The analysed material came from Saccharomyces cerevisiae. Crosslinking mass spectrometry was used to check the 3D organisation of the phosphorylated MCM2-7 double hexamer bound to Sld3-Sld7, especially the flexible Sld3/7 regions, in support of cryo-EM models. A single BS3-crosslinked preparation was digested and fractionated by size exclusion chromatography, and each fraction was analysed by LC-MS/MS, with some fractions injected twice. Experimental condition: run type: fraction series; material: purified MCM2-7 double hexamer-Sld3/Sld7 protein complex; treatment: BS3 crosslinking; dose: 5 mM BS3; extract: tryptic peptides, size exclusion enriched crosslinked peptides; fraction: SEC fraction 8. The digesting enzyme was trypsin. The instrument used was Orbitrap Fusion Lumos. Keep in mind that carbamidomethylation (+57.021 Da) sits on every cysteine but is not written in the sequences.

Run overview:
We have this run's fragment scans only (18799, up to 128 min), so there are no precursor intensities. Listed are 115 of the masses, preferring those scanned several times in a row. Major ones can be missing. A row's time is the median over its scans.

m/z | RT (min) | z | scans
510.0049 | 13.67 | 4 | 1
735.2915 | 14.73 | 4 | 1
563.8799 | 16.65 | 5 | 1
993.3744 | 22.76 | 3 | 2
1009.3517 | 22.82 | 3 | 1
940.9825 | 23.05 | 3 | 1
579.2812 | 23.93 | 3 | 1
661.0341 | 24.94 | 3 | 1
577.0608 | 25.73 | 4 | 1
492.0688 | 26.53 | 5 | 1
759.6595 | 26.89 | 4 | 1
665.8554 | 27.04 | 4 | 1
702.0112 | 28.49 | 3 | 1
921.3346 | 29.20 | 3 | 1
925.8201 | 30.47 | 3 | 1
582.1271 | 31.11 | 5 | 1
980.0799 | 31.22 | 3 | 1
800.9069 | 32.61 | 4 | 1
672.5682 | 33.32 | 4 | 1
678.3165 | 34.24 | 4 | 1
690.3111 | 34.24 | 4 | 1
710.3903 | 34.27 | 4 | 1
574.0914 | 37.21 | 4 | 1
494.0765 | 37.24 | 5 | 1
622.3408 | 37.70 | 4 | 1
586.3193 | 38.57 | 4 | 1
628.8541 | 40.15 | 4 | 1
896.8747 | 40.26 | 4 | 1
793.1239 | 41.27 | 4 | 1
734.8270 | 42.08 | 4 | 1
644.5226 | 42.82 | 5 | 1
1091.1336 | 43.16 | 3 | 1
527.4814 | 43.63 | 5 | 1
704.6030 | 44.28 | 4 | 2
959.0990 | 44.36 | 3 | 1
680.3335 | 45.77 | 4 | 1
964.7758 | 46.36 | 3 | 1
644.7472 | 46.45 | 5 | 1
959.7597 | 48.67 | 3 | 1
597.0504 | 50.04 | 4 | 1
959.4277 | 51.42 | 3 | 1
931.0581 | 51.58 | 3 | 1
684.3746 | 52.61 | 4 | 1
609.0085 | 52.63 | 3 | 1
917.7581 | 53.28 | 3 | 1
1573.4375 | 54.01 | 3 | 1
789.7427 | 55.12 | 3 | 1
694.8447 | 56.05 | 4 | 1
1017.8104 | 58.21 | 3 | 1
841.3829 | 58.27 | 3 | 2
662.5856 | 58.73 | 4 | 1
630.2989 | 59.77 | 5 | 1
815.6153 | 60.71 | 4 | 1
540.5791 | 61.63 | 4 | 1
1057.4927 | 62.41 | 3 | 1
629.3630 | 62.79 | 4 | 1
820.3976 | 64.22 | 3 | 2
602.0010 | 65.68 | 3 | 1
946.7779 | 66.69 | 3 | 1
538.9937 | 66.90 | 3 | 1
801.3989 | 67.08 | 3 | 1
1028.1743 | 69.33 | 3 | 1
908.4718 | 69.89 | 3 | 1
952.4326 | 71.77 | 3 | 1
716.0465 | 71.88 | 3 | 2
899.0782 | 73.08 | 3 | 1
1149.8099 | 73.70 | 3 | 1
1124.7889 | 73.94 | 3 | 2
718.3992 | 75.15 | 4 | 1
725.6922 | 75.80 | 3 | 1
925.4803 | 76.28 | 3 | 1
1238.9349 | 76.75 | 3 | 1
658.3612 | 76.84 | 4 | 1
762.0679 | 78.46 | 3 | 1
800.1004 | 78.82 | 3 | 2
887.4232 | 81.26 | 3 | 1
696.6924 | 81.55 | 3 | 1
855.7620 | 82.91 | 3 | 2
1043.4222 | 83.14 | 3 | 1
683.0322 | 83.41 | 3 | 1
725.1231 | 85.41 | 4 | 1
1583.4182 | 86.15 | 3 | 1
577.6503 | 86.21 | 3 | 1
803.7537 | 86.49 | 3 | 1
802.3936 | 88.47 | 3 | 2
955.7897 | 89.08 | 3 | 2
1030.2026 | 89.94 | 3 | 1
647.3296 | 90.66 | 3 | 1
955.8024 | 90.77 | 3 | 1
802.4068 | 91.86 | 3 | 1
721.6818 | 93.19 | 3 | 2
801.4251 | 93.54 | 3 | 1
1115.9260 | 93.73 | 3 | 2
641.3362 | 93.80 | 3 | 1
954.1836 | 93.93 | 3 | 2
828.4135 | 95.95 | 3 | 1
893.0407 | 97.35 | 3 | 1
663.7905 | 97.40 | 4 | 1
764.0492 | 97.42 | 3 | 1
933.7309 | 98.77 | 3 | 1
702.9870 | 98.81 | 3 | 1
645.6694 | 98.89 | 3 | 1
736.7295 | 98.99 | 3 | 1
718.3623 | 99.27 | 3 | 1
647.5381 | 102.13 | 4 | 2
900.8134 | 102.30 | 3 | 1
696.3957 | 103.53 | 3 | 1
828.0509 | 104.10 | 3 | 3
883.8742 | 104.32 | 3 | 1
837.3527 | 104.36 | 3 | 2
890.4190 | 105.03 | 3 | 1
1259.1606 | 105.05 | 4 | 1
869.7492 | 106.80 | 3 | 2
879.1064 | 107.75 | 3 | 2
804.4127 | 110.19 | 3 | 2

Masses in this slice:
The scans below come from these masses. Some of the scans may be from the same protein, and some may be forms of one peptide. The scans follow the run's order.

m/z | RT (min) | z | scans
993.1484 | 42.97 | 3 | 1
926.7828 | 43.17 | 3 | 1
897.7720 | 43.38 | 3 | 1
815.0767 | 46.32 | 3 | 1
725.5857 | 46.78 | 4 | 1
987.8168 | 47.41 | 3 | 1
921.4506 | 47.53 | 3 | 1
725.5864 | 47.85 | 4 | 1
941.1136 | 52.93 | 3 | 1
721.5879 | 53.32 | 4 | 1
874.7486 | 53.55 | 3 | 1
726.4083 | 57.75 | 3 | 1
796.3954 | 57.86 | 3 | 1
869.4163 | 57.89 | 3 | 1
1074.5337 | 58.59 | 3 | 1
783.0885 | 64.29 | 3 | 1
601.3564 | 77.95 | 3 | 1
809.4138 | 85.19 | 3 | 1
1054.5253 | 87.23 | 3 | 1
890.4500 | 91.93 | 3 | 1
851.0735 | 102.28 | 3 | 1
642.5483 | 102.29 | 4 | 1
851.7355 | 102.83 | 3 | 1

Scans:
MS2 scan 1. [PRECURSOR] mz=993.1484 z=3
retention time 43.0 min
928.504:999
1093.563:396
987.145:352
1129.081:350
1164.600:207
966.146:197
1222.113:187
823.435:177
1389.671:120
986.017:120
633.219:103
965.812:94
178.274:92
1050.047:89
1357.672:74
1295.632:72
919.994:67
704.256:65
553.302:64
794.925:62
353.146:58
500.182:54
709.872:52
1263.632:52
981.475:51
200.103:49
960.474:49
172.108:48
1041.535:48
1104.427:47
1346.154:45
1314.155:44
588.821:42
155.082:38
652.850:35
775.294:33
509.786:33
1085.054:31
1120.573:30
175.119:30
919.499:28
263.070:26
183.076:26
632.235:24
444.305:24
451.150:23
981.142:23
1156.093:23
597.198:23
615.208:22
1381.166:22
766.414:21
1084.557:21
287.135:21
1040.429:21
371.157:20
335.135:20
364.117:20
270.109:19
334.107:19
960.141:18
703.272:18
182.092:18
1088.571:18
Assignments: a2 172.11; y1 175.12; b2-H2O 182.09; b2-NH3 183.08; b2 200.10; int. M(ox)D 263.07; b3-NH3 270.11; b3 287.14; int. M(ox)DA 334.11; int. TM(ox)D 364.12; b4-NH3 371.16; y3 444.31; int. STM(ox)D 451.15; y9(2+) 509.79; y10(2+) 553.30; y11(2+) 588.82; b6-H2O 632.24; b6-NH3 633.22; y12(2+) 652.85; b7-H2O 703.27; b7-NH3 704.26; y13(2+) 709.87; y14(2+) 766.41; b8-NH3 775.29; y15(2+) 794.93; y16(2+) 823.44; y18-H2O(2+) 919.50; y18-NH3(2+) 919.99; y18(2+) 928.50; y19(2+) 986.02; precursor-H2O(3+) 987.15; y20-NH3(2+) 1041.54; y20(2+) 1050.05; y21-H2O(2+) 1084.56; y21-NH3(2+) 1085.05; y10-NH3 1088.57; y21(2+) 1093.56; b11-H2O 1104.43; y22-NH3(2+) 1120.57; y22(2+) 1129.08; y23-NH3(2+) 1156.09; y23(2+) 1164.60; y24(2+) 1222.11; y25-CH4SO(2+) 1263.63; y25(2+) 1295.63; y26-CH4SO(2+) 1314.16; y26(2+) 1346.15; y27-CH4SO(2+) 1357.67; y27-NH3(2+) 1381.17; y27(2+) 1389.67
Putative peptide: QASTM(ox)DAASQDPIGGLNQASGTSLSEIRR
Probability: 0.99
Source protein: Minichromosome maintenance protein 5 (MCM5, P29496)

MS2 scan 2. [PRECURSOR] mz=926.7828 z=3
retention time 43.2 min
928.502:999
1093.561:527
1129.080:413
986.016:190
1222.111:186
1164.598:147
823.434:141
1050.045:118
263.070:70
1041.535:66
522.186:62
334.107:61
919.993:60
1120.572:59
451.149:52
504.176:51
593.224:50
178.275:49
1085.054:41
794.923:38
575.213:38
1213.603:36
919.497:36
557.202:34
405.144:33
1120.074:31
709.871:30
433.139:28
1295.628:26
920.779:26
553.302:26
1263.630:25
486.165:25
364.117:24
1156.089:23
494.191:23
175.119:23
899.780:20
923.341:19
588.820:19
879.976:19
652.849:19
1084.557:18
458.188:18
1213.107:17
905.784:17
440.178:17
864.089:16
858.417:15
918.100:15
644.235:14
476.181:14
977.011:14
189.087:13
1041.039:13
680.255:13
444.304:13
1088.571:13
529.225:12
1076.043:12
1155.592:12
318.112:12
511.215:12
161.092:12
Against scan 1, this peptide measures about 199.10 Da lighter. Recurring here: scan 1's y18(2+), y19(2+), y20(2+), y21(2+), y22(2+), y23(2+), y24(2+) and y25(2+).
Assignments: a2 161.09; y1 175.12; b2 189.09; int. M(ox)D 263.07; b3-H2O 318.11; int. M(ox)DA 334.11; int. TM(ox)D 364.12; int. M(ox)DAA 405.14; b4-H2O 433.14; y3 444.30; b4 451.15; b5-CH4SO 458.19; a5 494.19; b5-H2O 504.18; b5 522.19; b6-CH4SO 529.23; y10(2+) 553.30; b6-H2O 575.21; y11(2+) 588.82; b6 593.22; y12(2+) 652.85; b7 680.26; y13(2+) 709.87; y15(2+) 794.92; y16(2+) 823.43; y25(3+) 864.09; y17(2+) 879.98; y18-H2O(2+) 919.50; y18-NH3(2+) 919.99; precursor-H2O(3+) 920.78; b9 923.34; y18(2+) 928.50; y19-H2O(2+) 977.01; y19(2+) 986.02; y20-H2O(2+) 1041.04; y20-NH3(2+) 1041.54; y20(2+) 1050.05; y21-H2O(2+) 1084.56; y21-NH3(2+) 1085.05; y10-NH3 1088.57; y21(2+) 1093.56; y22-H2O(2+) 1120.07; y22-NH3(2+) 1120.57; y22(2+) 1129.08; y23-H2O(2+) 1155.59; y23-NH3(2+) 1156.09; y23(2+) 1164.60; y24-H2O(2+) 1213.11; y24-NH3(2+) 1213.60; y24(2+) 1222.11; y25-CH4SO(2+) 1263.63; y25(2+) 1295.63
Putative peptide: STM(ox)DAASQDPIGGLNQASGTSLSEIRR
Probability: 0.99
Source protein: Minichromosome maintenance protein 5 (MCM5, P29496)

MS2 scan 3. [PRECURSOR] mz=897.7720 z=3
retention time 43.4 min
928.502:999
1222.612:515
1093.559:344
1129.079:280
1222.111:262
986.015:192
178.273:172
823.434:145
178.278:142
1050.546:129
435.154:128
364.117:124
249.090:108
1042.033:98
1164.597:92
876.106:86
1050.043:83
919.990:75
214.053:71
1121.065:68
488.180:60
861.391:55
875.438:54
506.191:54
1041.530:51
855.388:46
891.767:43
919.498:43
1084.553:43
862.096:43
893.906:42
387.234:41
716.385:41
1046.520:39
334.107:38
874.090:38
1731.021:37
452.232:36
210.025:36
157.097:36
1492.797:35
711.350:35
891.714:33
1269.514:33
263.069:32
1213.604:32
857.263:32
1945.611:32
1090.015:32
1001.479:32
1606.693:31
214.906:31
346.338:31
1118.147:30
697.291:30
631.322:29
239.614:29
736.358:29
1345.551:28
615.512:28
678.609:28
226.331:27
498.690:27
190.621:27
Compared with scan 2, the neutral mass is about 87.03 Da lighter. Recurring here: that scan's y16(2+), y18(2+), y19(2+), y20(2+), y21(2+), y22(2+), y23(2+) and y24(2+). Shifted by that mass: that scan's b4 to 364.12 (b3 here), b5 to 435.15 (b4 here), b6 to 506.19 (b5 here).
Assignments: b2 249.09; int. M(ox)D 263.07; int. M(ox)DA 334.11; b3 364.12; y6(2+) 387.23; b4 435.15; b5-H2O 488.18; b5 506.19; y16(2+) 823.43; precursor-H2O(3+) 891.77; y18-H2O(2+) 919.50; y18-NH3(2+) 919.99; y18(2+) 928.50; y19(2+) 986.02; y20-NH3(2+) 1041.53; y20-NH3(2+) isotope 1042.03; y20(2+) 1050.04; y20(2+) isotope 1050.55; y21-H2O(2+) 1084.55; y21(2+) 1093.56; y22(2+) 1129.08; y23(2+) 1164.60; y24-NH3(2+) 1213.60; y24(2+) 1222.11; y24(2+) isotope 1222.61
Putative peptide: TM(ox)DAASQDPIGGLNQASGTSLSEIRR
Probability: 0.90
Source protein: Minichromosome maintenance protein 5 (MCM5, P29496)

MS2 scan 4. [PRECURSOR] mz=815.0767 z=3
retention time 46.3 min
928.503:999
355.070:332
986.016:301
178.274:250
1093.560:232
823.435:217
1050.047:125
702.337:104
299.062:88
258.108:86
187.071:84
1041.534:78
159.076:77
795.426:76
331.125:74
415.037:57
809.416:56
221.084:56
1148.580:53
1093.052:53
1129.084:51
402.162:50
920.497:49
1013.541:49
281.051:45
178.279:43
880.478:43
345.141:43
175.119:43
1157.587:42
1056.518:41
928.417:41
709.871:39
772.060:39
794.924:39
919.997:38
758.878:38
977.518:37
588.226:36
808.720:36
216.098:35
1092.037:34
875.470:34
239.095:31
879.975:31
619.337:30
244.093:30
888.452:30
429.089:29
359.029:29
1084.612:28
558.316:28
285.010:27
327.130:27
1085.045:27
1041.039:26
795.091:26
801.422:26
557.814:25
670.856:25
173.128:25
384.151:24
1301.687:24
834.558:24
Compared with scan 3, the neutral mass is about 248.09 Da lighter. Shared peaks include scan 3's y16(2+), y18(2+), y19(2+), y20(2+), y21(2+) and y22(2+). Moved by the same mass: that scan's b4 to 187.07 (b2 here), b5 to 258.11 (b3 here).
Assignments: a2 159.08; y1 175.12; b2 187.07; int. SQ 216.10; int. QD 244.09; b3 258.11; b4-H2O 327.13; int. SQD 331.13; b4 345.14; int. ASQD 402.16; b6 588.23; y13(2+) 709.87; y15(2+) 794.92; y16(2+) 823.44; y17(2+) 879.98; y17(2+) isotope 880.48; y18-NH3(2+) 920.00; y18-NH3(2+) isotope 920.50; y18(2+) 928.50; y19(2+) 986.02; y20-H2O(2+) 1041.04; y20-NH3(2+) 1041.53; y20(2+) 1050.05; y21-NH3(2+) 1085.05; y21(2+) 1093.56; y22(2+) 1129.08
Putative peptide: DAASQDPIGGLNQASGTSLSEIRR
Probability: 0.90
Source protein: Minichromosome maintenance protein 5 (MCM5, P29496)

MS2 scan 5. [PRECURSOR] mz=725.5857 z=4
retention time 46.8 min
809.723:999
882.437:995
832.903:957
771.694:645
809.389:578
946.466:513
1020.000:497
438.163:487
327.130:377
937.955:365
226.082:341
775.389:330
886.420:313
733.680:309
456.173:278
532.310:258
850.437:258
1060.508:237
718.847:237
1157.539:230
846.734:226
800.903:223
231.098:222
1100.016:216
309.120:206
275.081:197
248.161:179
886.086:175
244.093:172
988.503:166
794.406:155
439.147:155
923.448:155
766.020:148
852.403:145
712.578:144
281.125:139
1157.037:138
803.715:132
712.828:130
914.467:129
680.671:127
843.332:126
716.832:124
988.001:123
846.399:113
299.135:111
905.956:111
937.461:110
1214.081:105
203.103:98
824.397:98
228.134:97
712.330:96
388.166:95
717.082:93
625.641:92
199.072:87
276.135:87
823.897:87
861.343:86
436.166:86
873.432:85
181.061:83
Assignments: int. TE-CO 203.10; b2-H2O 226.08; int. LN 228.13; int. TE 231.10; b2 244.09; y2 248.16; int. NC 275.08; int. FQ 276.14; b3-H2O 327.13; int. LNC 388.17; int. CFQ 436.17; b4-H2O 456.17; y5 532.31; y12(2+) 718.85; y18(3+) 733.68; y19(3+) 771.69; y13(2+) 775.39; y7 794.41; y14-CH4SO(2+) 800.90; y20(3+) 809.39; y20(3+) isotope 809.72; y14-H2O(2+) 823.90; y14-NH3(2+) 824.40; y14(2+) 832.90; b7-H2O 843.33; y15-CH4SO(2+) 850.44; y21(3+) 852.40; b7 861.34; y15-H2O(2+) 873.43; y15(2+) 882.44; y22(3+) 886.09; y22(3+) isotope 886.42; y16-CH4SO(2+) 914.47; y8 923.45; y16-H2O(2+) 937.46; y16-NH3(2+) 937.96; y16(2+) 946.47; y17-CH4SO(2+) 988.00; y17-CH4SO(2+) isotope 988.50; y17(2+) 1020.00; y9 1060.51; y18(2+) 1100.02; y19(2+) 1157.04; y19(2+) isotope 1157.54
Putative peptide: ENTELNCFQVDLTM(ox)KHEFDGQVTK
Probability: 0.99
Source protein: Mitochondrial morphogenesis protein SLD7 (SLD7, Q08457)

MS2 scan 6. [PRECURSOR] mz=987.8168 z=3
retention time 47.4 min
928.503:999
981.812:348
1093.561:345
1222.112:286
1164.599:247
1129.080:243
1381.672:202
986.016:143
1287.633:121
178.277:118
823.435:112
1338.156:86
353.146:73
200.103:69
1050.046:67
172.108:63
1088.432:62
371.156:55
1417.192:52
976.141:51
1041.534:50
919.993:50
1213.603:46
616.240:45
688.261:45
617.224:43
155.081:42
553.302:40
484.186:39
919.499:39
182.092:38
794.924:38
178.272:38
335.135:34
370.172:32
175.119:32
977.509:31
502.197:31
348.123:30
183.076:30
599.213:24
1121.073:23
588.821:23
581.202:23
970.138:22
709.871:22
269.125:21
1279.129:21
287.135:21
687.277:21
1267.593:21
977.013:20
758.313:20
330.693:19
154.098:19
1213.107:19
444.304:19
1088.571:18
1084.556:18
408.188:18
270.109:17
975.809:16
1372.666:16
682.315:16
Compared with scan 1, the neutral mass is about 15.99 Da lighter. Shared peaks include that scan's y16(2+), y18(2+), y19(2+), y20(2+), y21(2+), y22(2+), y23(2+) and y24(2+). Shifted by that mass, divided by the ion's charge: scan 1's y25(2+) to 1287.63, y26(2+) to 1338.16, y27(2+) to 1381.67.
Assignments: a2 172.11; y1 175.12; b2-H2O 182.09; b2-NH3 183.08; b2 200.10; b3-H2O 269.13; b3-NH3 270.11; b3 287.14; y5(2+) 330.69; int. TMD 348.12; b4-H2O 370.17; b4-NH3 371.16; y3 444.30; b5-NH3 502.20; y10(2+) 553.30; y11(2+) 588.82; b6-H2O 616.24; b6-NH3 617.22; b7-H2O 687.28; b7-NH3 688.26; y13(2+) 709.87; b8-H2O 758.31; y15(2+) 794.92; y16(2+) 823.44; y18-H2O(2+) 919.50; y18-NH3(2+) 919.99; y18(2+) 928.50; y19-H2O(2+) 977.01; y19-NH3(2+) 977.51; precursor-H2O(3+) 981.81; y19(2+) 986.02; y20-NH3(2+) 1041.53; y20(2+) 1050.05; y21-H2O(2+) 1084.56; b11-H2O 1088.43; y10-NH3 1088.57; y21(2+) 1093.56; y22(2+) 1129.08; y23(2+) 1164.60; y24-H2O(2+) 1213.11; y24-NH3(2+) 1213.60; y24(2+) 1222.11; y25-NH3(2+) 1279.13; y25(2+) 1287.63; y26(2+) 1338.16; y27-H2O(2+) 1372.67; y27(2+) 1381.67; y28(2+) 1417.19
Putative peptide: QASTMDAASQDPIGGLNQASGTSLSEIRR
Probability: 0.99
Source protein: Minichromosome maintenance protein 5 (MCM5, P29496)

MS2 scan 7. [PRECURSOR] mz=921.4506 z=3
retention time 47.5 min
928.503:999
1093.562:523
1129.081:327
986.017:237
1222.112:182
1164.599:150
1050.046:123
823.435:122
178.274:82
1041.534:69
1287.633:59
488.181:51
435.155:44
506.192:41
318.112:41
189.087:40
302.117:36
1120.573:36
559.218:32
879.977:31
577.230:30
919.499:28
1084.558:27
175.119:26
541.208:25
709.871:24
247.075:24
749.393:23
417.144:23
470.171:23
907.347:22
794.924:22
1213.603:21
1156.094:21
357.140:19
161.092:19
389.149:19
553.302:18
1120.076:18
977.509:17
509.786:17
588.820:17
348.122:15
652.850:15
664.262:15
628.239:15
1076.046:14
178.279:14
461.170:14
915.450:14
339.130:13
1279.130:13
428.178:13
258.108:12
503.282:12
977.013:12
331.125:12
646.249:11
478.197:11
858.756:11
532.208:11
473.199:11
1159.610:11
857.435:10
Against scan 2, the neutral mass is about 16.00 Da lighter. Shared peaks include that scan's y17(2+), y18(2+), y19(2+), y20(2+), y21(2+), y22(2+), y23(2+) and y24(2+). Shifted by that mass: that scan's b4 to 435.16, b5 to 506.19, b6 to 577.23, b7 to 664.26, b9 to 907.35.
Assignments: a2 161.09; y1 175.12; b2 189.09; int. MD 247.08; int. DAA 258.11; b3-H2O 302.12; int. MDA 318.11; int. SQD 331.13; int. TMD 348.12; int. MDAA 389.15; b4-H2O 417.14; int. SQDP 428.18; b4 435.16; a5 478.20; b5-H2O 488.18; b5 506.19; y9(2+) 509.79; y10(2+) 553.30; b6-H2O 559.22; b6 577.23; y11(2+) 588.82; b7-H2O 646.25; y12(2+) 652.85; b7 664.26; y13(2+) 709.87; y15(2+) 794.92; y16(2+) 823.44; y25(3+) 858.76; y17(2+) 879.98; b9 907.35; precursor-H2O(3+) 915.45; y18-H2O(2+) 919.50; y18(2+) 928.50; y19-H2O(2+) 977.01; y19-NH3(2+) 977.51; y19(2+) 986.02; y20-NH3(2+) 1041.53; y20(2+) 1050.05; y21-H2O(2+) 1084.56; y21(2+) 1093.56; y22-H2O(2+) 1120.08; y22-NH3(2+) 1120.57; y22(2+) 1129.08; y23-NH3(2+) 1156.09; y11-NH3 1159.61; y23(2+) 1164.60; y24-NH3(2+) 1213.60; y24(2+) 1222.11; y25-NH3(2+) 1279.13; y25(2+) 1287.63
Putative peptide: STMDAASQDPIGGLNQASGTSLSEIRR
Probability: 0.99
Source protein: Minichromosome maintenance protein 5 (MCM5, P29496)

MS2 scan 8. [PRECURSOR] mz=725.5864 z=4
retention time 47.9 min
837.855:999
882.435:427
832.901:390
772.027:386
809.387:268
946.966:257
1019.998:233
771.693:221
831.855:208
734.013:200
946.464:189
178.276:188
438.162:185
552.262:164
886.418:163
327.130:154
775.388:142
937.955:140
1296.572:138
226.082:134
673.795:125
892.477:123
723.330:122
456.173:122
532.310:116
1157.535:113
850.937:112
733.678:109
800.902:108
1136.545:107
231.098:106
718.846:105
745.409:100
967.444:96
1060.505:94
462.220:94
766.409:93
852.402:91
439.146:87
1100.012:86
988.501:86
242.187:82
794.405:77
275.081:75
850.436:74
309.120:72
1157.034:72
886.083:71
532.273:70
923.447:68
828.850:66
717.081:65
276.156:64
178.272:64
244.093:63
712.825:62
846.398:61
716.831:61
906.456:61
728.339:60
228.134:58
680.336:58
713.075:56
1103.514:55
The same precursor as scan 5. Shared peaks include scan 5's y17(2+), y18(2+), y18(3+), y19(2+), y19(3+), y20(3+), y21(3+) and y22(3+).
Assignments: b2-H2O 226.08; b2 244.09; b3-H2O 327.13; b4-H2O 456.17; y5 532.31; y17(3+) 680.34; y12(2+) 718.85; y18(3+) 733.68; y18(3+) isotope 734.01; y19(3+) 771.69; y19(3+) isotope 772.03; y13(2+) 775.39; y7 794.41; y14-CH4SO(2+) 800.90; y20(3+) 809.39; y14(2+) 832.90; y15-CH4SO(2+) 850.44; y15-CH4SO(2+) isotope 850.94; y21(3+) 852.40; y15(2+) 882.44; y22(3+) 886.08; y22(3+) isotope 886.42; y8 923.45; y16-NH3(2+) 937.96; y16(2+) 946.46; y16(2+) isotope 946.97; y17(2+) 1020.00; y9 1060.51; y18(2+) 1100.01; y19(2+) 1157.03; y19(2+) isotope 1157.54
Putative peptide: ENTELNCFQVDLTM(ox)KHEFDGQVTK
Probability: 0.99
Source protein: Mitochondrial morphogenesis protein SLD7 (SLD7, Q08457)

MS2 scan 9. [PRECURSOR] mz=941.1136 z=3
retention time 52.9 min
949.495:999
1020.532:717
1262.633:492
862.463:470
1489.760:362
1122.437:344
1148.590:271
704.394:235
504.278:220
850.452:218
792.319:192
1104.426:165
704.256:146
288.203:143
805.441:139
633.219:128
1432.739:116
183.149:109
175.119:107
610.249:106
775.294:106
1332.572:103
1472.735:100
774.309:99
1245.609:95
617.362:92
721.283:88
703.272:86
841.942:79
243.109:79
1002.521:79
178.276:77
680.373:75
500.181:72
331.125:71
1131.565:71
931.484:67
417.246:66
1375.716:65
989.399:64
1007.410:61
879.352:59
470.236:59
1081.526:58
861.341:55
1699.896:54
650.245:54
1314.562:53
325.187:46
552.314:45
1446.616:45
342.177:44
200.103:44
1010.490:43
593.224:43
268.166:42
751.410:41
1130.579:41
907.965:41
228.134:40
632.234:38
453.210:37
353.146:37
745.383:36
Against scan 1, the neutral mass is about 156.10 Da lighter. Recurring here: that scan's b2 and y1. Moved by the same mass, divided by the ion's charge: that scan's y3 to 288.20 (y2 here), y16(2+) to 745.38 (y15(2+) here), y18(2+) to 850.45 (y17(2+) here), y19(2+) to 907.97 (y18(2+) here).
Assignments: y1 175.12; b2 200.10; int. LN 228.13; int. NQ 243.11; int. PIG 268.17; y2 288.20; int. PIGG 325.19; int. SQD 331.13; int. GGLN 342.18; y3 417.25; y4 504.28; int. PIGGLN 552.31; y5 617.36; b6-H2O 632.23; b6-NH3 633.22; b6 650.25; b7-H2O 703.27; b7-NH3 704.26; y6 704.39; b7 721.28; y15(2+) 745.38; b8-H2O 774.31; b8-NH3 775.29; b8 792.32; y7 805.44; y17-NH3(2+) 841.94; y17(2+) 850.45; b9-H2O 861.34; y8 862.46; b9 879.35; y18(2+) 907.97; y9-H2O 931.48; y9 949.50; b10-H2O 989.40; y10-H2O 1002.52; b10 1007.41; y10 1020.53; b11-H2O 1104.43; b11 1122.44; y11-H2O 1130.58; y11-NH3 1131.57; y11 1148.59; y12-NH3 1245.61; y12 1262.63; b13-H2O 1314.56; b13 1332.57; y13 1375.72; y14 1432.74; b15 1446.62; y15-NH3 1472.74; y15 1489.76; y17 1699.90
Putative peptide: QASTM(ox)DAASQDPIGGLNQASGTSLSEIR
Probability: 0.99
Source protein: Minichromosome maintenance protein 5 (MCM5, P29496)

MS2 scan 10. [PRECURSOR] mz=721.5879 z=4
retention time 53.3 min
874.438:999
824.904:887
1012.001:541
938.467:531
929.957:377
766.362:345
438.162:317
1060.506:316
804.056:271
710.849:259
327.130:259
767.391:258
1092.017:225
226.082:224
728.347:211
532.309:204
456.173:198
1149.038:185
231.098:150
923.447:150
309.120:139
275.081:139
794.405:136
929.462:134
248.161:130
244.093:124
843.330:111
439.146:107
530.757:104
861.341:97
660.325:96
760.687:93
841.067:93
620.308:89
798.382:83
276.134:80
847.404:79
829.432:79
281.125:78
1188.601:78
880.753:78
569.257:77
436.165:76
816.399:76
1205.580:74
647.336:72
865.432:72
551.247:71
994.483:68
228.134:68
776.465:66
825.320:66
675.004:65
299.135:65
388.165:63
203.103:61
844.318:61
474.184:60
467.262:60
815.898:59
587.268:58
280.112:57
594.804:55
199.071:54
Against scan 5, this peptide measures about 15.99 Da lighter. Shared peaks include that scan's b2, b7, y2, y5, y7, y8 and y9. Shifted by that mass, divided by the ion's charge: scan 5's y12(2+) to 710.85, y13(2+) to 767.39, y14(2+) to 824.90, y15(2+) to 874.44, y16(2+) to 938.47.
Assignments: int. TE-CO 203.10; b2-H2O 226.08; int. LN 228.13; int. TE 231.10; b2 244.09; y2 248.16; int. NC 275.08; int. FQ 276.13; b3-H2O 327.13; int. LNC 388.17; int. CFQ 436.17; b4-H2O 456.17; b4 474.18; y9(2+) 530.76; y5 532.31; b5-H2O 569.26; b5 587.27; y10(2+) 594.80; y6 647.34; y11(2+) 660.33; y17(3+) 675.00; y12(2+) 710.85; y18(3+) 728.35; y19(3+) 766.36; y13(2+) 767.39; y7 794.41; y20(3+) 804.06; y14-H2O(2+) 815.90; y14-NH3(2+) 816.40; y14(2+) 824.90; b7-H2O 843.33; b7-NH3 844.32; b7 861.34; y15-H2O(2+) 865.43; y15(2+) 874.44; y22(3+) 880.75; y8 923.45; y16-H2O(2+) 929.46; y16-NH3(2+) 929.96; y16(2+) 938.47; y17(2+) 1012.00; y9 1060.51; y18(2+) 1092.02; y19(2+) 1149.04; y10 1188.60; y20(2+) 1205.58
Putative peptide: ENTELNCFQVDLTMKHEFDGQVTK
Probability: 0.99
Source protein: Mitochondrial morphogenesis protein SLD7 (SLD7, Q08457)

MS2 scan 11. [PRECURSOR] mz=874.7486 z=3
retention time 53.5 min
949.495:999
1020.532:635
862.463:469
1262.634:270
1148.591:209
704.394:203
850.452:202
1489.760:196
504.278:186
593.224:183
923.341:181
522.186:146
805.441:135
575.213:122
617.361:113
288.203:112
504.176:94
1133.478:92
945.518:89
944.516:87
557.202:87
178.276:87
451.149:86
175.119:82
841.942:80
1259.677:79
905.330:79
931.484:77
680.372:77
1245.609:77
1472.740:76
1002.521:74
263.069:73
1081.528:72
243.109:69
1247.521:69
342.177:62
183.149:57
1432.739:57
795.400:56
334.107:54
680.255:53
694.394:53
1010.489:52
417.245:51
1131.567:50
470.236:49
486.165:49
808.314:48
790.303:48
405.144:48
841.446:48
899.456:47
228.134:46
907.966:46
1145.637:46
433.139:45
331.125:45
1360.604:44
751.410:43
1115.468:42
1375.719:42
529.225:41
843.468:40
Against scan 2, this peptide measures about 156.10 Da lighter. The peaks in common include that scan's b4, b5, b6, b7, b9 and y1. Moved by the same mass, divided by the ion's charge: that scan's y3 to 288.20 (y2 here), y18(2+) to 850.45 (y17(2+) here), y19(2+) to 907.97 (y18(2+) here).
Assignments: y1 175.12; int. LN 228.13; int. NQ 243.11; int. M(ox)D 263.07; y2 288.20; int. SQD 331.13; int. M(ox)DA 334.11; int. GGLN 342.18; int. M(ox)DAA 405.14; y3 417.25; b4-H2O 433.14; b4 451.15; b5-H2O 504.18; y4 504.28; b5 522.19; b6-CH4SO 529.23; b6-H2O 575.21; b6 593.22; y5 617.36; b7 680.26; y6 704.39; b8-H2O 790.30; y7 805.44; b8 808.31; y17-H2O(2+) 841.45; y17-NH3(2+) 841.94; y17(2+) 850.45; y8 862.46; y18-NH3(2+) 899.46; b9-H2O 905.33; y18(2+) 907.97; b9 923.34; y9-H2O 931.48; y9 949.50; y10-H2O 1002.52; y10 1020.53; b11-H2O 1115.47; y11-NH3 1131.57; b11 1133.48; y11 1148.59; y12-NH3 1245.61; b13 1247.52; y12 1262.63; b14 1360.60; y13 1375.72; y14 1432.74; y15-NH3 1472.74; y15 1489.76
Putative peptide: STM(ox)DAASQDPIGGLNQASGTSLSEIR
Probability: 0.99
Source protein: Minichromosome maintenance protein 5 (MCM5, P29496)

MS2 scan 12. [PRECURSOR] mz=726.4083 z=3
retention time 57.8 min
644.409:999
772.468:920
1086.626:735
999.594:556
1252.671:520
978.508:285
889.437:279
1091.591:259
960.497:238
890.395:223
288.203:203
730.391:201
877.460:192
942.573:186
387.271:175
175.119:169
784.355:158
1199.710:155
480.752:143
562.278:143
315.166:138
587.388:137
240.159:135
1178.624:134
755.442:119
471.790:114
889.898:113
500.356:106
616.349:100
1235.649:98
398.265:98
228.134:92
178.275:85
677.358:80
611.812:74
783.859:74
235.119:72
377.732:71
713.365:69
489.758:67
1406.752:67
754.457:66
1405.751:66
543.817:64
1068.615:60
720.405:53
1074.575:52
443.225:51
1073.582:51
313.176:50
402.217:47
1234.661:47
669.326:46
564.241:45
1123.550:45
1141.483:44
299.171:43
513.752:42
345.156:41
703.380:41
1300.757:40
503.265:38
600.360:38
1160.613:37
Assignments: y1 175.12; int. LN 228.13; y2 288.20; int. K(ac)Q 299.17; int. SGK(ac) 315.17; y7-H2O(2+) 377.73; y3 387.27; b3 402.22; int. SGK(ac)Q 443.23; y8(2+) 471.79; b8-H2O(2+) 480.75; b8(2+) 489.76; y4 500.36; b4 503.27; y10(2+) 543.82; y5 587.39; y11(2+) 600.36; b5 616.35; y6 644.41; b12(2+) 703.38; b6-NH3 713.37; precursor-H2O(3+) 720.41; b6 730.39; y7-H2O 754.46; y7-NH3 755.44; y7 772.47; b7 877.46; y8 942.57; b8-H2O 960.50; b8 978.51; y9 999.59; y10-H2O 1068.62; b9-H2O 1073.58; b9-NH3 1074.58; y10 1086.63; b9 1091.59; b10-H2O 1160.61; b10 1178.62; y11 1199.71; b11 1235.65; y12 1300.76; b12 1405.75; b12 isotope 1406.75
Putative peptide: KLCTLNFTLSGK(ac)QGSLVIR
Probability: 0.90
Source protein: Mitochondrial morphogenesis protein SLD7 (SLD7, Q08457)

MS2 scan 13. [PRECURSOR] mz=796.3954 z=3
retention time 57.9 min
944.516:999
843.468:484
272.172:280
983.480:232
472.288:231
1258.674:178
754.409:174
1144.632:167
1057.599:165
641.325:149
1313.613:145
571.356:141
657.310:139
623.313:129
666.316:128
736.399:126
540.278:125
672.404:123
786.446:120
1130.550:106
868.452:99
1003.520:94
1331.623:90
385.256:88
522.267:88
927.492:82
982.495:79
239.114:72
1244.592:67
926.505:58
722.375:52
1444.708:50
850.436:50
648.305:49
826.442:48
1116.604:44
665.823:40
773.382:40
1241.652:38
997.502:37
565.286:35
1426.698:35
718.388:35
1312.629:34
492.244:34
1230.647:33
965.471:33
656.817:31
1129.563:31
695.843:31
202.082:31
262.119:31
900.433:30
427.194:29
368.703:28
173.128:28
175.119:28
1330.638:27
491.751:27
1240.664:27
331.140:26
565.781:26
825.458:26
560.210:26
Assignments: y5 623.31; b11(2+) 695.84; y6 722.38; y7 850.44; y8 997.50; b8 1003.52; b9 1116.60; b10 1230.65
Putative peptide: IIFRENTELNCFQVDLTM(ox)K
Probability: 0.90
Source protein: Mitochondrial morphogenesis protein SLD7 (SLD7, Q08457)

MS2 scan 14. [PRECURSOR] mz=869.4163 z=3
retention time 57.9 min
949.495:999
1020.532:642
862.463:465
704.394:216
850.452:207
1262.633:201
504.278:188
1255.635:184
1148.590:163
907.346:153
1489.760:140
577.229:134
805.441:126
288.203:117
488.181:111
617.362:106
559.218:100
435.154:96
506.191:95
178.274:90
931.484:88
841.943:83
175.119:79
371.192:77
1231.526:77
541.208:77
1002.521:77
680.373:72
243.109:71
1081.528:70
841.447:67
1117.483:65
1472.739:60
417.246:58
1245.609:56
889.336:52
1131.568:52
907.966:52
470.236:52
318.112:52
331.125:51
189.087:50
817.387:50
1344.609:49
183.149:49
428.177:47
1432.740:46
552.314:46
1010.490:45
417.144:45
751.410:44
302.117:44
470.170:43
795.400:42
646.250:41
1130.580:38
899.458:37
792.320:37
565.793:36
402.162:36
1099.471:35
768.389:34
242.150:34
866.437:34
Against scan 11, this peptide measures about 16.00 Da lighter. Recurring here: that scan's y9, y10, y11, y12, y14, y15, y17(2+) and y18(2+). Shifted by that mass: that scan's b4 to 435.15, b5 to 506.19, b6 to 577.23, b8 to 792.32, b9 to 907.35.
Assignments: y1 175.12; b2 189.09; int. NQ 243.11; y2 288.20; b3-H2O 302.12; int. MDA 318.11; int. SQD 331.13; int. ASQD 402.16; b4-H2O 417.14; y3 417.25; int. SQDP 428.18; b4 435.15; b5-H2O 488.18; y4 504.28; b5 506.19; int. PIGGLN 552.31; b6-H2O 559.22; y11-H2O(2+) 565.79; b6 577.23; y5 617.36; b7-H2O 646.25; y6 704.39; b8 792.32; y7 805.44; y17-H2O(2+) 841.45; y17-NH3(2+) 841.94; y17(2+) 850.45; y8 862.46; b9-H2O 889.34; y18-NH3(2+) 899.46; b9 907.35; y18(2+) 907.97; y9-H2O 931.48; y9 949.50; y10-H2O 1002.52; y10 1020.53; b11-H2O 1099.47; b11 1117.48; y11-H2O 1130.58; y11-NH3 1131.57; y11 1148.59; b13 1231.53; y12-NH3 1245.61; y12 1262.63; b14 1344.61; y14 1432.74; y15-NH3 1472.74; y15 1489.76
Putative peptide: STMDAASQDPIGGLNQASGTSLSEIR
Probability: 0.99
Source protein: Minichromosome maintenance protein 5 (MCM5, P29496)

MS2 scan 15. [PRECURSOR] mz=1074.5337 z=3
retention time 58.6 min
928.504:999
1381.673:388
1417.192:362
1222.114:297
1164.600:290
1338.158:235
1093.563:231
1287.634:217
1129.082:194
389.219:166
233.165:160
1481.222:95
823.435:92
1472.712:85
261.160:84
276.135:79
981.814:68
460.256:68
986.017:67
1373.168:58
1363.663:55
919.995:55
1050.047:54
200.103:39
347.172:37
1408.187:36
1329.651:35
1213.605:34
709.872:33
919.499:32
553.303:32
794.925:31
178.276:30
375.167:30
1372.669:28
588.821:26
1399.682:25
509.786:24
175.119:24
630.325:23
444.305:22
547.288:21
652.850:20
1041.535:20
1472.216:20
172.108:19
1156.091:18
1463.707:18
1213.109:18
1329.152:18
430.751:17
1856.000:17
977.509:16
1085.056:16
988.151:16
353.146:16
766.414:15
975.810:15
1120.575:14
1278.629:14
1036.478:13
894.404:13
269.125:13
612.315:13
Compared with scan 6, this peptide measures about 260.15 Da heavier. Recurring here: scan 6's y21(2+), y22(2+), y23(2+), y24(2+), y25(2+), y26(2+), y27(2+) and y28(2+). Shifted by that mass: scan 6's b2 to 460.26 (b4 here), b3 to 547.29 (b5 here).
Assignments: int. QA-CO 172.11; y1 175.12; int. QA 200.10; a2 233.17; b2 261.16; int. FQ 276.14; int. FQA 347.17; b3 389.22; y7(2+) 430.75; y3 444.31; b4 460.26; y9(2+) 509.79; b5 547.29; y10(2+) 553.30; y11(2+) 588.82; b6-H2O 630.33; y12(2+) 652.85; y13(2+) 709.87; y14(2+) 766.41; y15(2+) 794.93; y16(2+) 823.44; b8 894.40; y18-H2O(2+) 919.50; y18-NH3(2+) 920.00; y18(2+) 928.50; y19-NH3(2+) 977.51; y19(2+) 986.02; b10 1036.48; y20-NH3(2+) 1041.54; y20(2+) 1050.05; y21-NH3(2+) 1085.06; y21(2+) 1093.56; y22-NH3(2+) 1120.58; y22(2+) 1129.08; y23-NH3(2+) 1156.09; y23(2+) 1164.60; y24-H2O(2+) 1213.11; y24-NH3(2+) 1213.61; y24(2+) 1222.11; y25-H2O(2+) 1278.63; y25(2+) 1287.63; y26-H2O(2+) 1329.15; y26-NH3(2+) 1329.65; y26(2+) 1338.16; y27-H2O(2+) 1372.67; y27-NH3(2+) 1373.17; y27(2+) 1381.67; y28-H2O(2+) 1408.19; y28(2+) 1417.19; y29-H2O(2+) 1472.22; y29-NH3(2+) 1472.71; y29(2+) 1481.22; y18 1856.00
Putative peptide: LFQASTMDAASQDPIGGLNQASGTSLSEIRR
Probability: 0.99
Source protein: Minichromosome maintenance protein 5 (MCM5, P29496)

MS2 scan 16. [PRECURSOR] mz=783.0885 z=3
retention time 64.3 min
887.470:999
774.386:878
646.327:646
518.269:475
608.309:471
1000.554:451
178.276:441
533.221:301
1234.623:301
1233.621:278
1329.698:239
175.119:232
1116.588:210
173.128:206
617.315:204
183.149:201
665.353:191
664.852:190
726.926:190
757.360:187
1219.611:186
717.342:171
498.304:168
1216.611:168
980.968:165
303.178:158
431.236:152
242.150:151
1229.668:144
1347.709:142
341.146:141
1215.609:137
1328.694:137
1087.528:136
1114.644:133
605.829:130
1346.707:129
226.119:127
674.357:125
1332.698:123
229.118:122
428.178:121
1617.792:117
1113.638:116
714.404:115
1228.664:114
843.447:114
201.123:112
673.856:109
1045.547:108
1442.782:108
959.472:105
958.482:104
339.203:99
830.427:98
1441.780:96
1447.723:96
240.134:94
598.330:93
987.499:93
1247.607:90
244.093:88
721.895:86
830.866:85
Assignments: y1 175.12; y2 303.18; y3 431.24; y4 518.27; y10-H2O(2+) 605.83; y5 646.33; y6-NH3 757.36; y6 774.39; y7 887.47; y8 1000.55; y9 1113.64; y9 isotope 1114.64; y10 1228.66; y10 isotope 1229.67
Putative peptide: TRASVSKEGSIDIIIQQSQQR at M+3
Probability: 0.90
Source protein: Mitochondrial morphogenesis protein SLD7 (SLD7, Q08457)

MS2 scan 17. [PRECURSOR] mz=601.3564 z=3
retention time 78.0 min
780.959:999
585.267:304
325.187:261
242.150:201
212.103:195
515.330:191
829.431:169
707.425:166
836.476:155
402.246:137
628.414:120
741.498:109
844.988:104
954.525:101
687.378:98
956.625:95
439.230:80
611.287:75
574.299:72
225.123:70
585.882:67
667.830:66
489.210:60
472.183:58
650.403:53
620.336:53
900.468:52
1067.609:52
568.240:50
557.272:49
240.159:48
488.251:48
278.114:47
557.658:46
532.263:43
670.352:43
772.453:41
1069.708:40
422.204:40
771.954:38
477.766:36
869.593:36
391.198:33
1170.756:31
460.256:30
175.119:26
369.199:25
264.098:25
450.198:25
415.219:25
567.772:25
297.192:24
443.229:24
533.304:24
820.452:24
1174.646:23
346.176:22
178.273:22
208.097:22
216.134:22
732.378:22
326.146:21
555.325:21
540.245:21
Assignments: y1 175.12; int. SK 216.13; b2-NH3 225.12; b2 242.15; y4 402.25; y5 515.33; y11(2+) 585.88; y6 628.41; y12(2+) 650.40; y13(2+) 707.43; y7 741.50; y14-H2O(2+) 771.95; y14-NH3(2+) 772.45; y14(2+) 780.96; y15-NH3(2+) 836.48; y15(2+) 844.99; y8 869.59; y9 956.63; y10 1069.71; y11 1170.76; b10 1174.65
Putative peptide: LQFNETLSKLILGGLR
Probability: 0.99
Source protein: Mitochondrial morphogenesis protein SLD7 (SLD7, Q08457)

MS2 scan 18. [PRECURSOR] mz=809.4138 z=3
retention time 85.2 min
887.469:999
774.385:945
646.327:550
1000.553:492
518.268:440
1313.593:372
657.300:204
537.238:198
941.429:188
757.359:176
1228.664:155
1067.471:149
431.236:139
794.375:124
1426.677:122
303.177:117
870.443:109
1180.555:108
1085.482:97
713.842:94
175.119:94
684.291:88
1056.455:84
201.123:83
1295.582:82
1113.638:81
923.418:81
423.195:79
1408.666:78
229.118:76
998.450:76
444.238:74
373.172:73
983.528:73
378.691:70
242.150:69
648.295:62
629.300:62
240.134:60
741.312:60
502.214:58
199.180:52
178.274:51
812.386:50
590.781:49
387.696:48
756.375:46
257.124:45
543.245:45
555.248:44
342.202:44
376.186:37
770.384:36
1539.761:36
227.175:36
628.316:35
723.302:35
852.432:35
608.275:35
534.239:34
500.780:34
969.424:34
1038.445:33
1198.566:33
Assignments: y1 175.12; int. II-CO 199.18; int. SI 201.12; int. II 227.18; int. ID 229.12; int. IQ 242.15; int. QQ 257.12; y2 303.18; int. IDI 342.20; int. GSID 373.17; y6-H2O(2+) 378.69; y6(2+) 387.70; y3 431.24; y7(2+) 444.24; y8(2+) 500.78; y4 518.27; y5-H2O 628.32; y5-NH3 629.30; y5 646.33; y6-H2O 756.38; y6-NH3 757.36; y6 774.39; y7-NH3 870.44; y7 887.47; y8-NH3 983.53; y8 1000.55; y9 1113.64; y10 1228.66
Putative peptide: T(ph)RASVSKEGSIDIIIQQSQQR at M+2
Probability: 0.35
Not ruled out: TRASVS(ph)KEGSIDIIIQQSQQR at M+2 (prob. 0.25); TRASVSKEGS(ph)IDIIIQQSQQR at M+2 (prob. 0.20); TRAS(ph)VSKEGSIDIIIQQSQQR at M+2 (prob. 0.20)
Source protein: Mitochondrial morphogenesis protein SLD7 (SLD7, Q08457)

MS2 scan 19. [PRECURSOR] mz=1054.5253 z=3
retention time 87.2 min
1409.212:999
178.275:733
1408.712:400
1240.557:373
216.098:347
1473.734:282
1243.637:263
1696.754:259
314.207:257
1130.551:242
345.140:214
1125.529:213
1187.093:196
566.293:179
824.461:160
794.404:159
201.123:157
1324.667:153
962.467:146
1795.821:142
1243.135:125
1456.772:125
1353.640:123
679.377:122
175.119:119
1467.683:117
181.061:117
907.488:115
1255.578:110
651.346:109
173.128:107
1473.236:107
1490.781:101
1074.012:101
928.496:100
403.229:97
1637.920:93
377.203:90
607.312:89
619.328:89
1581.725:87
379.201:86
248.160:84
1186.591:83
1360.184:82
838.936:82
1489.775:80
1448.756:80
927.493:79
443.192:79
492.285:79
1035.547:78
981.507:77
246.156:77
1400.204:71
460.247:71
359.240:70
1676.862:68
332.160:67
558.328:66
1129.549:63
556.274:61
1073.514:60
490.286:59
Assignments: b2 216.10; int. PAY 332.16; b3 345.14; y3 379.20; y4 492.29; int. PAYLI 558.33; y5 607.31; b11-NH3(2+) 651.35; y8 981.51; y17(2+) 1073.51; y17(2+) isotope 1074.01; y19(2+) 1186.59; y19(2+) isotope 1187.09; y20(2+) 1243.14; y20(2+) isotope 1243.64; y10 1255.58; y21(2+) 1324.67; y22(2+) 1360.18; y23-NH3(2+) 1400.20; y23(2+) 1408.71; y23(2+) isotope 1409.21; y24(2+) 1473.24; y24(2+) isotope 1473.73; y13-NH3 1581.73; y14-NH3 1696.75
Putative peptide: SQEPAYLIIFREN(deam)TELNCFQVDLTMK at M+1
Probability: 0.85
Source protein: Mitochondrial morphogenesis protein SLD7 (SLD7, Q08457)

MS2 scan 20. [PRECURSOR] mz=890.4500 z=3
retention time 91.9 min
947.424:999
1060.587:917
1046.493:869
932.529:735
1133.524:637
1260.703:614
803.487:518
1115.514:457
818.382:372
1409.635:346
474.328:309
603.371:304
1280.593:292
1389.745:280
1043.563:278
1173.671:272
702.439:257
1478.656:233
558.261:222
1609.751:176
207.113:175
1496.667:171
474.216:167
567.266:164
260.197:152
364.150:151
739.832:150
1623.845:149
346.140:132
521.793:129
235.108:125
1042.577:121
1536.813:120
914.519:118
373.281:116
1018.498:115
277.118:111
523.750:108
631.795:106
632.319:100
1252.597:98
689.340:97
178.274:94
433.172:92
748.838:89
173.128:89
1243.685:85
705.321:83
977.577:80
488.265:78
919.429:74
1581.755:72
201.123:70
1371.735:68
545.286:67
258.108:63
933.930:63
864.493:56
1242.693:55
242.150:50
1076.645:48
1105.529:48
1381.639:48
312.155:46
Assignments: int. IS-CO 173.13; int. IS 201.12; int. SF-CO 207.11; int. SF 235.11; int. LQ 242.15; int. QE 258.11; y2 260.20; int. FE 277.12; int. SFE-H2O 346.14; int. SFE 364.15; y3 373.28; b9(2+) 474.22; y4 474.33; b4 488.27; y9-H2O(2+) 521.79; b10(2+) 523.75; b5 545.29; b11-H2O(2+) 558.26; b11(2+) 567.27; y5 603.37; b12-H2O(2+) 631.80; b6 632.32; b7 689.34; y6 702.44; b13(2+) 705.32; b14-H2O(2+) 739.83; b14(2+) 748.84; y7 803.49; b8 818.38; y8-H2O 914.52; a9 919.43; y8 932.53; b17(2+) 933.93; b9 947.42; a10 1018.50; y9-H2O 1042.58; y9-NH3 1043.56; b10 1046.49; y9 1060.59; a11 1105.53; b11-H2O 1115.51; b11 1133.52; y10 1173.67; y11-H2O 1242.69; y11-NH3 1243.69; a12 1252.60; y11 1260.70; b12 1280.59; y12-H2O 1371.74; a13 1381.64; y12 1389.75; b13 1409.64; b14-H2O 1478.66; b14 1496.67; y13 1536.81; a15 1581.76; b15 1609.75; y14 1623.85
Putative peptide: RISMGSGEEVSFESLQETVETLLK
Probability: 0.99
Source protein: Mitochondrial morphogenesis protein SLD7 (SLD7, Q08457)

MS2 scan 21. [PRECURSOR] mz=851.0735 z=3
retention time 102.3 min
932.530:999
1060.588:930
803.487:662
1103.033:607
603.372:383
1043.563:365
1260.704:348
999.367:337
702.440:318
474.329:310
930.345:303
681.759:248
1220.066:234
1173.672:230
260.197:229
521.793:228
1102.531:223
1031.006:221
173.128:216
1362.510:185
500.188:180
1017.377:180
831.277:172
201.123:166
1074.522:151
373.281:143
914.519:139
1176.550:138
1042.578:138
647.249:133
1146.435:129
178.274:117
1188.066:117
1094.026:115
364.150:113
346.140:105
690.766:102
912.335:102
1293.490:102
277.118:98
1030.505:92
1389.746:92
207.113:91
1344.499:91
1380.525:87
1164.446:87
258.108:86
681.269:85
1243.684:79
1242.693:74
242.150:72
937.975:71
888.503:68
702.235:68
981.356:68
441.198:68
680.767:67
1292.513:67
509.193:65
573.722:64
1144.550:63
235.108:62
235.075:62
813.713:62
Relative to scan 20, this peptide measures about 118.13 Da lighter. The peaks in common include that scan's y5, y6, y7, y8, y9, y10, y11 and y12.
Assignments: a2 173.13; b2 201.12; int. SF-CO 207.11; int. SM(ox) 235.08; int. SF 235.11; int. LQ 242.15; int. QE 258.11; y2 260.20; int. FE 277.12; int. SFE-H2O 346.14; int. SFE 364.15; y3 373.28; y4 474.33; y9-H2O(2+) 521.79; y5 603.37; y6 702.44; y7 803.49; y8-H2O 914.52; y8 932.53; y18(2+) 1030.51; y18(2+) isotope 1031.01; y9-H2O 1042.58; y9-NH3 1043.56; y9 1060.59; y20-NH3(2+) 1094.03; y20(2+) 1102.53; y10 1173.67; y11-H2O 1242.69; y11-NH3 1243.68; y11 1260.70; y12 1389.75
Putative peptide: ISM(ox)GSGEEVSFESLQETVETLLK plus a sodium ion in place of a proton (+21.982 Da), site not determined
Probability: 0.90
Source protein: Mitochondrial morphogenesis protein SLD7 (SLD7, Q08457)

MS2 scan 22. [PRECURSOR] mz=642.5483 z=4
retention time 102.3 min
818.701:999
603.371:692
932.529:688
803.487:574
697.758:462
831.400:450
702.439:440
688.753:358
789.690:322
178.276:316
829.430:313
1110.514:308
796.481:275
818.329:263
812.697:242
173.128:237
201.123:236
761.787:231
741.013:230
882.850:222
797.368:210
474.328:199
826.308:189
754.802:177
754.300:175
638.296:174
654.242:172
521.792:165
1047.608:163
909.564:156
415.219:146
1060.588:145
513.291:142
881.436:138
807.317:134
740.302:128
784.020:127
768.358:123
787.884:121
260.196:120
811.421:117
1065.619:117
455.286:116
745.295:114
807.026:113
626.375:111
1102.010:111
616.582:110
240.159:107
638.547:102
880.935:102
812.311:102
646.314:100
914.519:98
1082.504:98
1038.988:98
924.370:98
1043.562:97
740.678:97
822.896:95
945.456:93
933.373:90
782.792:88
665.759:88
Relative to scan 21, this peptide measures about 15.97 Da heavier. Recurring here: that scan's b2, y2, y4, y5, y6, y7, y8 and y9. Shifted by that mass, divided by the ion's charge: scan 21's y20(2+) to 1110.51.
Assignments: a2 173.13; b2 201.12; y2 260.20; y4 474.33; y9-H2O(2+) 521.79; y5 603.37; precursor-NH3(4+) 638.30; precursor-NH3(4+) isotope 638.55; y6 702.44; y13(2+) 787.88; y7 803.49; b8 807.32; y14(2+) 831.40; y15(2+) 880.94; y15(2+) isotope 881.44; y8-H2O 914.52; y8 932.53; y16(2+) 945.46; y9-NH3 1043.56; y9 1060.59; y20-NH3(2+) 1102.01; y20(2+) 1110.51
Putative peptide: ISM(ox)GSGEEVSFESLQETVETLLK plus a calcium ion in place of two protons (+37.947 Da), site not determined
Probability: 0.90
Source protein: Mitochondrial morphogenesis protein SLD7 (SLD7, Q08457)

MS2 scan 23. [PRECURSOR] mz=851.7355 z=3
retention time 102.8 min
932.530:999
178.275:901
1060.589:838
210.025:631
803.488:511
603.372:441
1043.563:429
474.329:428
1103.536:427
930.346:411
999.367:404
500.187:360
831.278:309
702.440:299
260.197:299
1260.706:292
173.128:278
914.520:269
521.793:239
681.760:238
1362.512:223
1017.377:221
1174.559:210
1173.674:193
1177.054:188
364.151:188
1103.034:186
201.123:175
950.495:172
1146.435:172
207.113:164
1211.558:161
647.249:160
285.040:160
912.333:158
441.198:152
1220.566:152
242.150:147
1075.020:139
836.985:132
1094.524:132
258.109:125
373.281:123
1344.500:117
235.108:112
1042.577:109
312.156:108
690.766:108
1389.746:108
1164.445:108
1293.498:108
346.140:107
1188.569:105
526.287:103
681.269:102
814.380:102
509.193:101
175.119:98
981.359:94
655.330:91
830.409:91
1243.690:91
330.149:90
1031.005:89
Relative to scan 21, this peptide measures about 1.99 Da heavier. Shared peaks include scan 21's y5, y6, y7, y8, y9, y10, y11 and y12.
Assignments: a2 173.13; b2 201.12; int. SF-CO 207.11; int. SF 235.11; int. LQ 242.15; int. QE 258.11; y2 260.20; b3-H2O 330.15; int. SFE-H2O 346.14; int. SFE 364.15; y3 373.28; y4 474.33; y9-H2O(2+) 521.79; y5 603.37; y6 702.44; y7 803.49; b8 831.28; b9-H2O 912.33; y8-H2O 914.52; b9 930.35; y8 932.53; b10-H2O 999.37; b10 1017.38; y9-H2O 1042.58; y9-NH3 1043.56; y9 1060.59; y19(2+) 1075.02; y20-H2O(2+) 1094.52; b11-H2O 1146.44; b11 1164.45; y10 1173.67; y22-H2O(2+) 1211.56; y11 1260.71; b12 1293.50; b13-H2O 1362.51; y12 1389.75
Putative peptide: ISM(ox)GSGEEVSFESLQETVETLLK with an aluminium ion in place of three protons (+23.958 Da) (unlocalised)
Probability: 0.90
Source protein: Mitochondrial morphogenesis protein SLD7 (SLD7, Q08457)

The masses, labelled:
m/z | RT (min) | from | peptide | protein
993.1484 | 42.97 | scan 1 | QASTM(ox)DAASQDPIGGLNQASGTSLSEIRR | MCM5
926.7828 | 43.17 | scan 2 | STM(ox)DAASQDPIGGLNQASGTSLSEIRR | MCM5
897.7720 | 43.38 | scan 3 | TM(ox)DAASQDPIGGLNQASGTSLSEIRR | MCM5
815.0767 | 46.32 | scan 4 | DAASQDPIGGLNQASGTSLSEIRR | MCM5
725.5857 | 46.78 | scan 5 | ENTELNCFQVDLTM(ox)KHEFDGQVTK | SLD7
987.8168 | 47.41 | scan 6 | QASTMDAASQDPIGGLNQASGTSLSEIRR | MCM5
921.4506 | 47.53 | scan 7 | STMDAASQDPIGGLNQASGTSLSEIRR | MCM5
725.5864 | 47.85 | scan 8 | ENTELNCFQVDLTM(ox)KHEFDGQVTK | SLD7
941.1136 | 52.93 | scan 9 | QASTM(ox)DAASQDPIGGLNQASGTSLSEIR | MCM5
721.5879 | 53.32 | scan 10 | ENTELNCFQVDLTMKHEFDGQVTK | SLD7
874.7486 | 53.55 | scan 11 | STM(ox)DAASQDPIGGLNQASGTSLSEIR | MCM5
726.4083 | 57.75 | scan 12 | KLCTLNFTLSGK(ac)QGSLVIR | SLD7
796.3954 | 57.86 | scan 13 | IIFRENTELNCFQVDLTM(ox)K | SLD7
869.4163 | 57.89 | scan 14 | STMDAASQDPIGGLNQASGTSLSEIR | MCM5
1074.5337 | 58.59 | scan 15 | LFQASTMDAASQDPIGGLNQASGTSLSEIRR | MCM5
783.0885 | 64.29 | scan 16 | TRASVSKEGSIDIIIQQSQQR at M+3 | SLD7
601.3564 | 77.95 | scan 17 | LQFNETLSKLILGGLR | SLD7
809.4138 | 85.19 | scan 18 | T(ph)RASVSKEGSIDIIIQQSQQR at M+2 (site uncertain) | SLD7
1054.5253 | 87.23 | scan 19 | SQEPAYLIIFREN(deam)TELNCFQVDLTMK at M+1 | SLD7
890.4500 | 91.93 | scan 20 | RISMGSGEEVSFESLQETVETLLK | SLD7
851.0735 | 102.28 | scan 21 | ISM(ox)GSGEEVSFESLQETVETLLK and a sodium ion in place of a proton (+21.982 Da), position not fixed by the fragments | SLD7
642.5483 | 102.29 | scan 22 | ISM(ox)GSGEEVSFESLQETVETLLK with a calcium ion in place of two protons (+37.947 Da) (unlocalised) | SLD7
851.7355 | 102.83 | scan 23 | ISM(ox)GSGEEVSFESLQETVETLLK, carrying an aluminium ion in place of three protons (+23.958 Da) at an undetermined site | SLD7

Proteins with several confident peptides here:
- Scans 1, 2, 3, 4, 6, 7, 9, 11, 14 and 15: 7 peptides of Minichromosome maintenance protein 5 (MCM5, P29496). These scans cover residues 683-713 of its 775 residues.
- Scans 5, 8, 10, 12, 13, 16, 17, 18, 19, 20, 21, 22 and 23: 8 peptides of Mitochondrial morphogenesis protein SLD7 (SLD7, Q08457). These scans cover residues 4-22, 101-135, 143-163, 182-197 and 229-252 of its 257 residues.